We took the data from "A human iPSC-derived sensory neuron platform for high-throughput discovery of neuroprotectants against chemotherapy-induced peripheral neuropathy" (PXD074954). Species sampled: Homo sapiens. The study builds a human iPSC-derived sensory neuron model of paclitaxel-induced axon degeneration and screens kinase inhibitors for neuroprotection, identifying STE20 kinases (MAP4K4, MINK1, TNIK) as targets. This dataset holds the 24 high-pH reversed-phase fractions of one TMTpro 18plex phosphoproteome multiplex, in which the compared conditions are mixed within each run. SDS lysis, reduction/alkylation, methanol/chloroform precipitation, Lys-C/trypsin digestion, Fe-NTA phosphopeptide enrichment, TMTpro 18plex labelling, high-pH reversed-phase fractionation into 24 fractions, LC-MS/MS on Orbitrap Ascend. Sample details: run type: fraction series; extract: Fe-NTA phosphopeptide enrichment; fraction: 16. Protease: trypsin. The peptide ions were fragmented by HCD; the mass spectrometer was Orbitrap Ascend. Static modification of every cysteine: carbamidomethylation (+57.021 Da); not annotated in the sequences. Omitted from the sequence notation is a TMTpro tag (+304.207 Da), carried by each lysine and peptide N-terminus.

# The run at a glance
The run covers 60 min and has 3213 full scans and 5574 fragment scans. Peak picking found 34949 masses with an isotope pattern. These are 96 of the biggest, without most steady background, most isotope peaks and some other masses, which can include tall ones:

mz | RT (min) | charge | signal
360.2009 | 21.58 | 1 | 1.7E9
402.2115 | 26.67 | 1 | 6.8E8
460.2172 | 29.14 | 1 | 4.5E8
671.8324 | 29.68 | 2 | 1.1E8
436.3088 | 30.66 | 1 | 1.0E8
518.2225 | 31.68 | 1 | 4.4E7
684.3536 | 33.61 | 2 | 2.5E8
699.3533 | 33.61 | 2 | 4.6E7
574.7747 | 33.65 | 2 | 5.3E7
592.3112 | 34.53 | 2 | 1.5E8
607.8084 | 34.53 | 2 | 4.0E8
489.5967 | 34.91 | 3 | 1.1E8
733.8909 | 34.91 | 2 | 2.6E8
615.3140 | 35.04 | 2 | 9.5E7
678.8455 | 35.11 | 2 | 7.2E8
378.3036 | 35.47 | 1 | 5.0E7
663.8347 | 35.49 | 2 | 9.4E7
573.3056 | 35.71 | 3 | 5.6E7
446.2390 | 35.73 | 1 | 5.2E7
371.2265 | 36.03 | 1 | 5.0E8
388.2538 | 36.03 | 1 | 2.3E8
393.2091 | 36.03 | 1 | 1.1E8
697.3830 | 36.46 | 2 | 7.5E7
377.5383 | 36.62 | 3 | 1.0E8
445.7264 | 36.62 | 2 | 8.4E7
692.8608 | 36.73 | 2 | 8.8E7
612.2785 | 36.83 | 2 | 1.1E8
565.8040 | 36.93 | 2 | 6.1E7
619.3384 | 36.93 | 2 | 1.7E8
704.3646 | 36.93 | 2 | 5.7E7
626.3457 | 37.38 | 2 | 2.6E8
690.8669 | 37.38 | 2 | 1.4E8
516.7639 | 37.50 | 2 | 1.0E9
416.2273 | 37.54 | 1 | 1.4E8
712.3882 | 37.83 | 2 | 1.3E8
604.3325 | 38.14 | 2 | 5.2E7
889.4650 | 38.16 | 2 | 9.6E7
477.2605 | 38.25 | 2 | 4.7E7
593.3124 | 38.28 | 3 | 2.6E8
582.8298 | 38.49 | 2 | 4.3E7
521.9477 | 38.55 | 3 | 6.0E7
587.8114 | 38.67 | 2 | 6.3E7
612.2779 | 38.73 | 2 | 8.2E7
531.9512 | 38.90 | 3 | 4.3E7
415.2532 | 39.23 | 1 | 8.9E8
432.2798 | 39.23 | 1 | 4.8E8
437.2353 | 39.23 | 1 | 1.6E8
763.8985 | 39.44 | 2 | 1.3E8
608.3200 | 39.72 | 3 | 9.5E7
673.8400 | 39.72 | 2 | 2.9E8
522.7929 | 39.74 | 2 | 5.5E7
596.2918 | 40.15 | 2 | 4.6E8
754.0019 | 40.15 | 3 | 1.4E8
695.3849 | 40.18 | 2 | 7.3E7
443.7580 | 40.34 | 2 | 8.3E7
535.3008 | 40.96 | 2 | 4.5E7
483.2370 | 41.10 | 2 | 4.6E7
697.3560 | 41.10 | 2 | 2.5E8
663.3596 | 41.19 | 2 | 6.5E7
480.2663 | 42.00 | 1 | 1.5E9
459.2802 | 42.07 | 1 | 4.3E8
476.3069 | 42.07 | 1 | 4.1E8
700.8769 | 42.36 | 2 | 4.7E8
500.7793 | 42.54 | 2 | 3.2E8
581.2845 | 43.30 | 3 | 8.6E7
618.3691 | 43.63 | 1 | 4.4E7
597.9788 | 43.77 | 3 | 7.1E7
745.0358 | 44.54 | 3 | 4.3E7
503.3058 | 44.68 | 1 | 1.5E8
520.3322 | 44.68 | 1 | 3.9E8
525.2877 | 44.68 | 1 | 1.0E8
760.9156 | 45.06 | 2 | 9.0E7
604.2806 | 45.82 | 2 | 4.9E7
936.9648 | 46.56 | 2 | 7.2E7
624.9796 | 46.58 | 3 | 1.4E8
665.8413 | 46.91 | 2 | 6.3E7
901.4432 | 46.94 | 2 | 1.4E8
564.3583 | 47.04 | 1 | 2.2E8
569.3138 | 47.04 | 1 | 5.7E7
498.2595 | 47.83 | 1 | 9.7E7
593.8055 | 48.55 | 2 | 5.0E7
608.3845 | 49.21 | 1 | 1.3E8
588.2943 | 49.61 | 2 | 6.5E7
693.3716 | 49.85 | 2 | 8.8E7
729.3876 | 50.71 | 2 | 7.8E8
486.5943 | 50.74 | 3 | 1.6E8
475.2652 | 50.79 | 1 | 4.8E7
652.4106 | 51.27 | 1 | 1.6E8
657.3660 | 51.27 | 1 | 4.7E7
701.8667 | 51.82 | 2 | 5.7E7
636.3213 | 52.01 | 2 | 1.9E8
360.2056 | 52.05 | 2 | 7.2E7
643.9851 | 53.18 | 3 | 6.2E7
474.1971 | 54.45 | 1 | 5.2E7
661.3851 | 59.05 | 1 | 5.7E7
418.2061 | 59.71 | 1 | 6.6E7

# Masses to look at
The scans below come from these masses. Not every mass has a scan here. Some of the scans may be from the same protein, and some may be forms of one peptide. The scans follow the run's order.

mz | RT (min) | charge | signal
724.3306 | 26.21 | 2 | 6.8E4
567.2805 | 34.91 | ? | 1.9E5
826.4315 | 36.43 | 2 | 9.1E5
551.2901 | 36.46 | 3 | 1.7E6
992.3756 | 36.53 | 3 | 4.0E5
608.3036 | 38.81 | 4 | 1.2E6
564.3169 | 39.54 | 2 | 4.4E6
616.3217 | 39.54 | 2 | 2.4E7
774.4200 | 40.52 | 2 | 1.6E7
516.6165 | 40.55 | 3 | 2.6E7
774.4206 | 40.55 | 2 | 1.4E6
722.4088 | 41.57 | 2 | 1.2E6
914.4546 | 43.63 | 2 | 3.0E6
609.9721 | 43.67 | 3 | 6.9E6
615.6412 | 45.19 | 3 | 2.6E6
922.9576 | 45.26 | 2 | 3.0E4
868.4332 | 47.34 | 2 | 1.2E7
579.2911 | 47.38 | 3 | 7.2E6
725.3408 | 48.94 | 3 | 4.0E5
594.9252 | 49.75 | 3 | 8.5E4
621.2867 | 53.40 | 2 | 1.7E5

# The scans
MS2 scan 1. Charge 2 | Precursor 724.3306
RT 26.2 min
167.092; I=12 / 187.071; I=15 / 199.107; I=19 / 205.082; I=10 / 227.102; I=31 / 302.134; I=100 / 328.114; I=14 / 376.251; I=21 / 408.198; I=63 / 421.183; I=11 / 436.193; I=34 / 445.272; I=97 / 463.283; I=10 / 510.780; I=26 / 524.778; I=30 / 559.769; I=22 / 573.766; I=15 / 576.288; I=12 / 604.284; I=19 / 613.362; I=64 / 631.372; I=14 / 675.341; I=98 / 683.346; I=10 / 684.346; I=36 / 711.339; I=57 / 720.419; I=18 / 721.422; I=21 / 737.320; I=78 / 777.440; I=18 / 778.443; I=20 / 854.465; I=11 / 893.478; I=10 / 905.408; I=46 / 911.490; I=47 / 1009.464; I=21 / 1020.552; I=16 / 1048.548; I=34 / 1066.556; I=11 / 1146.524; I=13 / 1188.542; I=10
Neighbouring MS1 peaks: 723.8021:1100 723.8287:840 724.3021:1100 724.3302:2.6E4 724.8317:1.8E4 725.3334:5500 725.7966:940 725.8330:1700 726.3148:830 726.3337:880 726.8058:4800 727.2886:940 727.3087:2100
Assigned peaks:
205.08  y2+
302.13  y3+
737.32  y8+
905.41  y10+
376.25  b1+
711.34  b4+
1009.46  b8+
1146.52  b9+
573.77  b9++
187.07  y2-H2O+
421.18  y4-H2O+
445.27  b2-H3PO4+
613.36  b4-H3PO4+
854.47  b7-H3PO4+
911.49  b8-H3PO4+
1048.55  b9-H3PO4+
524.78  b9-H3PO4++
683.35  a4+
675.34  precursor-H3PO4++
199.11  int(PE-CO)
227.10  int(PE)
436.19  int(PGSGH)
Potential peptides:
#1 AS[Phospho]PAPGSGHPEG (confidence 99%)
Source protein: Mitochondrial import receptor subunit TOM70 (TOMM70, O94826)

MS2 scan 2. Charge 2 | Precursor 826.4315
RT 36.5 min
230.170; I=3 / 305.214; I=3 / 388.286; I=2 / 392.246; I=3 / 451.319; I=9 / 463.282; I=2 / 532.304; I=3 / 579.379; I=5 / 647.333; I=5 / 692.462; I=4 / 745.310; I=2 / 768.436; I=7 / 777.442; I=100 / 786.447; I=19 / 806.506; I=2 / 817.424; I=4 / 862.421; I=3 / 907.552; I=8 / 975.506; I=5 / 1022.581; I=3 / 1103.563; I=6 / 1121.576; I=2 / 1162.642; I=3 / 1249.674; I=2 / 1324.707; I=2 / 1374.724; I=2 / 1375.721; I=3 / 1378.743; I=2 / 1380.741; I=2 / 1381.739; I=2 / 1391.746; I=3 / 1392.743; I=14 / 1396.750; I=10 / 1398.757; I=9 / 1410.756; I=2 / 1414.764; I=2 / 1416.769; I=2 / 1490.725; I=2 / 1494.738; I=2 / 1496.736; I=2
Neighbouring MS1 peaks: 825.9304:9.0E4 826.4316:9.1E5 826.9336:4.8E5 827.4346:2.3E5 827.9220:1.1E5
Assigned peaks:
451.32  y1+
579.38  y2+
692.46  y3+
806.51  y4+
907.55  y5+
1022.58  y6+
392.25  b1+
463.28  b2+
745.31  b4+
1162.64  y8-H3PO4+
532.30  b3-H3PO4+
647.33  b4-H3PO4+
862.42  b6-H3PO4+
975.51  b7-H3PO4+
1103.56  b8-H3PO4+
777.44  precursor-H3PO4++
817.42  precursor-H2O++
305.21  cleaved tag
Potential peptides:
#1 SAS[Phospho]DTNLQK (confidence 99%)
Source protein: Bridge-like lipid transfer protein family member 3B (BLTP3B, A0JNW5)

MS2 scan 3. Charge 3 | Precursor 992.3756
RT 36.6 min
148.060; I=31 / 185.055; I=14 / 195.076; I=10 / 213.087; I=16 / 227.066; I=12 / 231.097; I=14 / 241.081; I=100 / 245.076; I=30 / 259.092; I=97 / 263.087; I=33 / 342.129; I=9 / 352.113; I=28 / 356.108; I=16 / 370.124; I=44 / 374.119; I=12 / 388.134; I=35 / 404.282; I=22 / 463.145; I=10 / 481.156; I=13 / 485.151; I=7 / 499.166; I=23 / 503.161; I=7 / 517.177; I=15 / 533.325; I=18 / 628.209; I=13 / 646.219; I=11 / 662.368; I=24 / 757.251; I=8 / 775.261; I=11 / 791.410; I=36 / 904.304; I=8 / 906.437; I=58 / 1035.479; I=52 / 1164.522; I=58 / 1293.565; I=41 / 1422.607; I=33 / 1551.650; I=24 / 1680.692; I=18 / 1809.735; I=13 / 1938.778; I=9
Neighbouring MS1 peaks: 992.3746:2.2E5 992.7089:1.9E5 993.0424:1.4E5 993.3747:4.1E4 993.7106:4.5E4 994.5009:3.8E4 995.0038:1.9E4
Assigned peaks:
148.06  y1+
263.09  y2+
404.28  b1+
533.33  b2+
662.37  b3+
791.41  b4+
906.44  b5+
1035.48  b6+
1164.52  b7+
1293.57  b8+
1422.61  b9+
1551.65  b10+
1680.69  b11+
1809.74  b12+
1938.78  b13+
245.08  y2-H2O+
374.12  y3-H2O+
503.16  y4-H2O+
231.10  int(EE-CO)
241.08  int(EE-H2O)
259.09  int(EE)
370.12  int(EEE-H2O)
388.13  int(EEE)
517.18  int(EEEE)
Potential peptides:
#1 VEEEDEEEEEEEEEEEEEEDE (confidence 99%)
Source protein: High mobility group protein B3 (HMGB3, O15347)

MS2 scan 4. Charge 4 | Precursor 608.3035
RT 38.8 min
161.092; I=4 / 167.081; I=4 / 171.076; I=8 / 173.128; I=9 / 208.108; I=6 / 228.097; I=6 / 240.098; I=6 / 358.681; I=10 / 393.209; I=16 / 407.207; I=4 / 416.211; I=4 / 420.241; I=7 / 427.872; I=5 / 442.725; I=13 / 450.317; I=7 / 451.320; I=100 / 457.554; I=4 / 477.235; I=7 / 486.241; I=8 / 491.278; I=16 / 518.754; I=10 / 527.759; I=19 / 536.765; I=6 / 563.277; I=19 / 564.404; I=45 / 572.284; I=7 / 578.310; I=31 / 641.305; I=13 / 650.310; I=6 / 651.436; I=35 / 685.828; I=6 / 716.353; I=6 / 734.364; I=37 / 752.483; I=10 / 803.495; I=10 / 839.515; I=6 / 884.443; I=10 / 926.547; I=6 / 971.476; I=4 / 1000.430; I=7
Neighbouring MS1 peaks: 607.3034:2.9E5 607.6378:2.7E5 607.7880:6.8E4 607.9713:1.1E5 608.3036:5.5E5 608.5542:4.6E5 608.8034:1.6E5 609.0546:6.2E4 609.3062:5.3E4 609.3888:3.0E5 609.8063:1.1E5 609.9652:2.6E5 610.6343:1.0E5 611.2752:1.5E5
Assigned peaks:
451.32  y1+
564.40  y2+
651.44  y3+
752.48  y4+
839.52  y5+
926.55  y6+
420.24  b1+
491.28  b2+
578.31  b3+
1000.43  b7+
734.36  b5-H3PO4+
Potential peptides:
#1 DASSS[Phospho]PASTASSASSTSLK (confidence 60%)
#2 DASS[Phospho]SPASTASSASSTSLK (confidence 35%)
The doubt is over which residue is modified.
Source protein: Transducin-like enhancer protein 1 (TLE1, Q04724)

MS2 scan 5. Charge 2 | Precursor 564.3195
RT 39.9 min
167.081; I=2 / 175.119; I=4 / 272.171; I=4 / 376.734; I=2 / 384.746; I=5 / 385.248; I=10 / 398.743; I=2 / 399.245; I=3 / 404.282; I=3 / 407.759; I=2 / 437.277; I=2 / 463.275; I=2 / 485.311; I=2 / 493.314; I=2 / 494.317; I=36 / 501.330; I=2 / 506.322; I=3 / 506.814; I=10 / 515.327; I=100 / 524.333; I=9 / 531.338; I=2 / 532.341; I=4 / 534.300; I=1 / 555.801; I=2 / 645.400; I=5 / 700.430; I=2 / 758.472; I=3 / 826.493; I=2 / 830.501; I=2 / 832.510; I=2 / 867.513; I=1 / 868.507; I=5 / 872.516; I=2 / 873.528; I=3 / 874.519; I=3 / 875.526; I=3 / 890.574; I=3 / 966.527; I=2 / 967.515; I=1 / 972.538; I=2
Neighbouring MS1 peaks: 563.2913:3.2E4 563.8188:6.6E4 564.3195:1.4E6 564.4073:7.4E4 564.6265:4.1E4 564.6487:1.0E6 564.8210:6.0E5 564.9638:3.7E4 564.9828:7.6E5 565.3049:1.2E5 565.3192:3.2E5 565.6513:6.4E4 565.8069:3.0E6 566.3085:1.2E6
Assigned peaks: none made
Potential peptides: unknown

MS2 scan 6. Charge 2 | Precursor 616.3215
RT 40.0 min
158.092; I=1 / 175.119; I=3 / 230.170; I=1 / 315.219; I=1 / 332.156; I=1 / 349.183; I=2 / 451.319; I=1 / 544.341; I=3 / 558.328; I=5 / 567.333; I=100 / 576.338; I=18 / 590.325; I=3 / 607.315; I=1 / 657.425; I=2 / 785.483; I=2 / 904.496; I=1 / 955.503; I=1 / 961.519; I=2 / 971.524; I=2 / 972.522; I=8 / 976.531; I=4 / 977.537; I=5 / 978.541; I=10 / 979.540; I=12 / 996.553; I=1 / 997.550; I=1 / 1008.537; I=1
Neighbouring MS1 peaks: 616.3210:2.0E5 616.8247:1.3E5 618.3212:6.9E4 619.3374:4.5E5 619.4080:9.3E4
Assigned peaks:
175.12  y1+
349.18  y3+
590.33  y5+
158.09  y1-NH3+
332.16  y3-NH3+
544.34  b3-H3PO4+
657.43  b4-H3PO4+
785.48  b5-H3PO4+
567.33  precursor-H3PO4++
607.32  precursor-H2O++
Potential peptides:
#1 GLS[Phospho]LQSSR (confidence 99%)
Source protein: Fasciculation and elongation protein zeta-1 (FEZ1, Q99689)

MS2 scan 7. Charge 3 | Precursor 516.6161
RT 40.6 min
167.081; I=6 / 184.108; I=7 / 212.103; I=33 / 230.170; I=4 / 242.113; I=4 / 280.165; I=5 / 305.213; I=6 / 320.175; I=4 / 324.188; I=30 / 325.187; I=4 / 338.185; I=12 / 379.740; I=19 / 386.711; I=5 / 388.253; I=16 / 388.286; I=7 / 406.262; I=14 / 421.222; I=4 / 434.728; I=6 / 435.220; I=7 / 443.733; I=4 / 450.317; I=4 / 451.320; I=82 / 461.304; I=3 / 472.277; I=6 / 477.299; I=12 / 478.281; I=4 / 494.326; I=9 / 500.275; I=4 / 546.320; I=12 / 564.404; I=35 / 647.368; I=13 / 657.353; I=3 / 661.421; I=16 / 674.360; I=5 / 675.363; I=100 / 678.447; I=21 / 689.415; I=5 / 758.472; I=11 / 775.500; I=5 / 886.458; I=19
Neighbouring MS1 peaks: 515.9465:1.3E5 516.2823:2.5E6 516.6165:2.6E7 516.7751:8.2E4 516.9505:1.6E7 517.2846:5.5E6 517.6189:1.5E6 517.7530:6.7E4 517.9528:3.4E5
Assigned peaks:
451.32  y1+
564.40  y2+
678.45  y3+
775.50  y4+
388.25  y4++
406.26  b1+
477.30  b2+
661.42  y3-NH3+
758.47  y4-NH3+
379.74  y4-NH3++
546.32  b3-H3PO4+
675.36  b4-H3PO4+
886.46  b6-H3PO4+
184.11  int(PN-CO)
212.10  int(PN)
325.19  int(PNL)
305.21  cleaved tag
Potential peptides:
#1 TAS[Phospho]EPNLK (confidence 99%)
Source protein: Histone deacetylase 9 (HDAC9, Q9UKV0) (or a close relative)

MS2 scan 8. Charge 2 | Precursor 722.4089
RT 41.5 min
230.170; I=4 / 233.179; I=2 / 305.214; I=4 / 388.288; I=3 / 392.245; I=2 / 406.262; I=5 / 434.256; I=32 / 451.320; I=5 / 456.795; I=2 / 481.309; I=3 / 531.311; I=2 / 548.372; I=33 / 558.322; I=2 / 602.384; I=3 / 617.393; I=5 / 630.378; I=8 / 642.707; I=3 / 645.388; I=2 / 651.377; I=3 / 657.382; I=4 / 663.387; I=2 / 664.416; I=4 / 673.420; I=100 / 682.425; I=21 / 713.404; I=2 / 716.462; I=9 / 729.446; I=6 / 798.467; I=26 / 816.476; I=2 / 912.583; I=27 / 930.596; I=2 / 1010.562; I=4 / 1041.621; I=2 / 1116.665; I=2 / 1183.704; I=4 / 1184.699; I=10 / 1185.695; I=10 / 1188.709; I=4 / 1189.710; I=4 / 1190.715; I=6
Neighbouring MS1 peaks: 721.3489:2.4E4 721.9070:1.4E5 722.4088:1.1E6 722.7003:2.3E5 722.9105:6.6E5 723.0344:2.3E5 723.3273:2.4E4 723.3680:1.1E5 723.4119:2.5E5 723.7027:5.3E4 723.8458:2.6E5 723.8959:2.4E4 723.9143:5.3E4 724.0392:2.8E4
Assigned peaks:
451.32  y1+
548.37  y2+
1010.56  y6+
434.26  b1+
531.31  b2+
630.38  b3+
729.45  b4+
617.39  y3-H3PO4+
716.46  y4-H3PO4+
912.58  y6-H3PO4+
456.80  y6-H3PO4++
798.47  b5-H3PO4+
406.26  a1+
602.38  a3+
673.42  precursor-H3PO4++
713.40  precursor-H2O++
305.21  cleaved tag
Potential peptides:
#1 EPVVS[Phospho]PK (confidence 99%)
Source protein: Protein PRR14L (PRR14L, Q5THK1)

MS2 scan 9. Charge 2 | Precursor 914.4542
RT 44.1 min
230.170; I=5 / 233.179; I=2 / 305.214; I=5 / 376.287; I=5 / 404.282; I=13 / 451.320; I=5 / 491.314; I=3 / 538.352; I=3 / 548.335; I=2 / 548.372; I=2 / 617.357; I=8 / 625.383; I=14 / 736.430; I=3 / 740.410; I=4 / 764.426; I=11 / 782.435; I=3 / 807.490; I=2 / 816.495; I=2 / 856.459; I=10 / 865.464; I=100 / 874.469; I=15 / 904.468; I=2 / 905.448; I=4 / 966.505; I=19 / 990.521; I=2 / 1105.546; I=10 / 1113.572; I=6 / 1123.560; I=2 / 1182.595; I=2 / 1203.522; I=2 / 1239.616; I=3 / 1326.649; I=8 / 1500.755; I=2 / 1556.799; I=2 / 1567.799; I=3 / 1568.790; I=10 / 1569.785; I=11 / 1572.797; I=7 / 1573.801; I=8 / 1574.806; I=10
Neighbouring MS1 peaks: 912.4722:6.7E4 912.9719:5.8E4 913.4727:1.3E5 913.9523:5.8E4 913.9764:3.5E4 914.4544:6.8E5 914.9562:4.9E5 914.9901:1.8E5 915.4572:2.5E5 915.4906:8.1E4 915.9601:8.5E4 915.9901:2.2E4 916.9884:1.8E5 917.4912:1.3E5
Assigned peaks:
451.32  y1+
538.35  y2+
625.38  y3+
740.41  y4+
966.51  y6+
1113.57  y7+
404.28  b1+
491.31  b2+
548.34  b3+
1203.52  b8+
1182.60  y8-H3PO4+
1239.62  y9-H3PO4+
1326.65  y10-H3PO4+
617.36  b4-H3PO4+
764.43  b5-H3PO4+
990.52  b7-H3PO4+
1105.55  b8-H3PO4+
376.29  a1+
865.46  precursor-H3PO4++
905.45  precursor-H2O++
305.21  cleaved tag
Potential peptides:
#1 VSGS[Phospho]FPEDSSK (confidence 99%)
Source protein: Syntaxin-7 (STX7, O15400)

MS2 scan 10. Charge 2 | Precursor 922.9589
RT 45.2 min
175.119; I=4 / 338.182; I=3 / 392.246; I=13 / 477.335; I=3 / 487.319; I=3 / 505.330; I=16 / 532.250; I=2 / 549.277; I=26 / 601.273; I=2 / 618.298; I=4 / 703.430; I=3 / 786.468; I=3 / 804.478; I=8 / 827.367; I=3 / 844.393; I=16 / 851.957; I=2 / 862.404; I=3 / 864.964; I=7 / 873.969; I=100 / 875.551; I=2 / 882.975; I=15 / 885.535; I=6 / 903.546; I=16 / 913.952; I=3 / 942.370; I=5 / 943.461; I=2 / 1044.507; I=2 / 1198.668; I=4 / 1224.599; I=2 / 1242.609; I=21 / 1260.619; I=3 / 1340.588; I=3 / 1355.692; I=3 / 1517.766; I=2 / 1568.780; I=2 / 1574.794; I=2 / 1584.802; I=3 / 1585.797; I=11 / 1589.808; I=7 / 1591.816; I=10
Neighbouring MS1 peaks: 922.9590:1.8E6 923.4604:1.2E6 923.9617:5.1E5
Assigned peaks:
175.12  y1+
338.18  y2+
549.28  y4+
942.37  y7+
1340.59  y11+
392.25  b1+
505.33  b2+
703.43  b4+
804.48  b5+
903.55  b6+
532.25  y4-NH3+
618.30  y5-H3PO4+
844.39  y7-H3PO4+
943.46  y8-H3PO4+
1044.51  y9-H3PO4+
1242.61  y11-H3PO4+
1355.69  y12-H3PO4+
487.32  b2-H2O+
786.47  b5-H2O+
885.54  b6-H2O+
1198.67  b9-H3PO4+
477.34  a2+
875.55  a6+
873.97  precursor-H3PO4++
913.95  precursor-H2O++
Potential peptides:
#1 SLPTTVPES[Phospho]PNYR (confidence 99%)
Source protein: La-related protein 1 (LARP1, Q6PKG0)

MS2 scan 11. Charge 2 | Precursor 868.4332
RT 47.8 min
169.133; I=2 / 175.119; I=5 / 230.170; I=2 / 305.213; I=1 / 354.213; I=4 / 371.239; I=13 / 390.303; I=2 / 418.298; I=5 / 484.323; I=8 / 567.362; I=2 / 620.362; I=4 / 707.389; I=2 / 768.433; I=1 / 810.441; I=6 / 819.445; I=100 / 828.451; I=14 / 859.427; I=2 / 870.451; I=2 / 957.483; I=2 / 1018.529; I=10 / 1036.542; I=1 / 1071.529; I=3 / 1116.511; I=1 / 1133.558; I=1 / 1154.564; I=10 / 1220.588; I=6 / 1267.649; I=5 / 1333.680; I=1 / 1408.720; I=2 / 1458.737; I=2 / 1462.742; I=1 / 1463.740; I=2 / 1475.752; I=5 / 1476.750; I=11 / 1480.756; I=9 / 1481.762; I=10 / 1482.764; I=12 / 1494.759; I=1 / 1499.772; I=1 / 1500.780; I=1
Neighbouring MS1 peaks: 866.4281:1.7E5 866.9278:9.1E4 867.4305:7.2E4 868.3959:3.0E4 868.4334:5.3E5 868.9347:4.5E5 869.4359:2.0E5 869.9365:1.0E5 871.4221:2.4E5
Assigned peaks:
175.12  y1+
371.24  y3+
484.32  y4+
1116.51  y9+
418.30  b1+
620.36  b3+
707.39  b4+
870.45  b5+
957.48  b6+
1071.53  b7+
354.21  y3-NH3+
567.36  y5-H3PO4+
768.43  y7-H3PO4+
1018.53  y9-H3PO4+
1133.56  y10-H3PO4+
1220.59  y11-H3PO4+
1154.56  b8-H3PO4+
1267.65  b9-H3PO4+
390.30  a1+
819.45  precursor-H3PO4++
859.43  precursor-H2O++
305.21  cleaved tag
Potential peptides:
#1 LSDSYSNT[Phospho]LPVR (confidence 99%)
Source protein: BAR/IMD domain-containing adapter protein 2 (BAIAP2, Q9UQB8)

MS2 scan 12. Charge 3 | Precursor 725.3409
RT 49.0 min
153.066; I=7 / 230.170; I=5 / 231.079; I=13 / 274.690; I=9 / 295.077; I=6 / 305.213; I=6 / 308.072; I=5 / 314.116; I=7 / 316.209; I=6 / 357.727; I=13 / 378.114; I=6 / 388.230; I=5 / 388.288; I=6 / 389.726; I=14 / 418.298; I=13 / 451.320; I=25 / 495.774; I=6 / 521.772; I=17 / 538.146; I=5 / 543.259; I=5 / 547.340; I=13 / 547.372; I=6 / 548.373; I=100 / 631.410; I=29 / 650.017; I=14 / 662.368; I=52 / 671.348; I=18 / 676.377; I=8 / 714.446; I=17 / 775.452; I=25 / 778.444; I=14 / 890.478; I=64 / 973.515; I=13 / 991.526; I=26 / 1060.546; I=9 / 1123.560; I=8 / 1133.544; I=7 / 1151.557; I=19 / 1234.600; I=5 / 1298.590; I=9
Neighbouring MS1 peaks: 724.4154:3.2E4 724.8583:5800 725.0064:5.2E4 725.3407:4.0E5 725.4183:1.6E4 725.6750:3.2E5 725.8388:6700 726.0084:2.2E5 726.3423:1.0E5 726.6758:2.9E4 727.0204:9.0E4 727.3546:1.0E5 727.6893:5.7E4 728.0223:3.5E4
Assigned peaks:
451.32  y1+
548.37  y2+
274.69  y2++
418.30  b1+
547.34  b2+
662.37  b3+
775.45  b4+
890.48  b5+
991.53  b6+
1151.56  b7+
1298.59  b8+
631.41  y3-H3PO4+
316.21  y3-H3PO4++
778.44  y4-H3PO4+
389.73  y4-H3PO4++
543.26  y6-H3PO4++
973.52  b6-H2O+
1133.54  b7-H2O+
1234.60  b8-CH4SO+
1123.56  a7+
295.08  int(M[Oxidation]M[Oxidation])
308.07  int(CM[Oxidation])
305.21  cleaved tag
Potential peptides:
#1 LEDLDTCM[Oxidation]M[Oxidation]T[Phospho]PK (confidence 99%)
Source protein: F-actin-uncapping protein LRRC16A (CARMIL1, Q5VZK9)

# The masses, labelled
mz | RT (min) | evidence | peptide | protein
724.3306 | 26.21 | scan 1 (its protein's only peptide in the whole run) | AS[Phospho]PAPGSGHPEG | TOMM70 (rests on one peptide)
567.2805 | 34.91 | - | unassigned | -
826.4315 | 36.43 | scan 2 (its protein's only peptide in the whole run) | SAS[Phospho]DTNLQK | BLTP3B (rests on one peptide)
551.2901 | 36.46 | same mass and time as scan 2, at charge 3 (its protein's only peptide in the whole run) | SAS[Phospho]DTNLQK | BLTP3B (rests on one peptide)
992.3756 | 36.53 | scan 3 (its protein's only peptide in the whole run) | VEEEDEEEEEEEEEEEEEEDE | HMGB3 (rests on one peptide)
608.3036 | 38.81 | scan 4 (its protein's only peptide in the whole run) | DASSS[Phospho]PASTASSASSTSLK (site uncertain) | TLE1 (rests on one peptide)
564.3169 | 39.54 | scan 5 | unassigned | -
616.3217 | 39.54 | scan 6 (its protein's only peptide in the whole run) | GLS[Phospho]LQSSR | FEZ1 (rests on one peptide)
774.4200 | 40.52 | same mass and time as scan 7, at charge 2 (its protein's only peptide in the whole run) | TAS[Phospho]EPNLK | HDAC9 (or a close relative) (rests on one peptide)
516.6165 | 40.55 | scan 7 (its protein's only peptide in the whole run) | TAS[Phospho]EPNLK | HDAC9 (or a close relative) (rests on one peptide)
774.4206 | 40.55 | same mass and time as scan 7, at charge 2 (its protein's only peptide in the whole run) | TAS[Phospho]EPNLK | HDAC9 (or a close relative) (rests on one peptide)
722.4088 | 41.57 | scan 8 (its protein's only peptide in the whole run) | EPVVS[Phospho]PK | PRR14L (rests on one peptide)
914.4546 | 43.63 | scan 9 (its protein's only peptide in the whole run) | VSGS[Phospho]FPEDSSK | STX7 (rests on one peptide)
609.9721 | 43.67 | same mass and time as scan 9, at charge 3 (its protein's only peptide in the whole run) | VSGS[Phospho]FPEDSSK | STX7 (rests on one peptide)
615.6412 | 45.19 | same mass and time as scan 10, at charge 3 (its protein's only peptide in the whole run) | SLPTTVPES[Phospho]PNYR | LARP1 (rests on one peptide)
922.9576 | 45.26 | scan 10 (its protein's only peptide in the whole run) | SLPTTVPES[Phospho]PNYR | LARP1 (rests on one peptide)
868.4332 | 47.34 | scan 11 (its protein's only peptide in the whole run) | LSDSYSNT[Phospho]LPVR | BAIAP2 (rests on one peptide)
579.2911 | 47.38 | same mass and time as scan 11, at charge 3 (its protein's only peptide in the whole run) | LSDSYSNT[Phospho]LPVR | BAIAP2 (rests on one peptide)
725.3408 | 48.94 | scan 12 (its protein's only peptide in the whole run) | LEDLDTCM[Oxidation]M[Oxidation]T[Phospho]PK | CARMIL1 (rests on one peptide)
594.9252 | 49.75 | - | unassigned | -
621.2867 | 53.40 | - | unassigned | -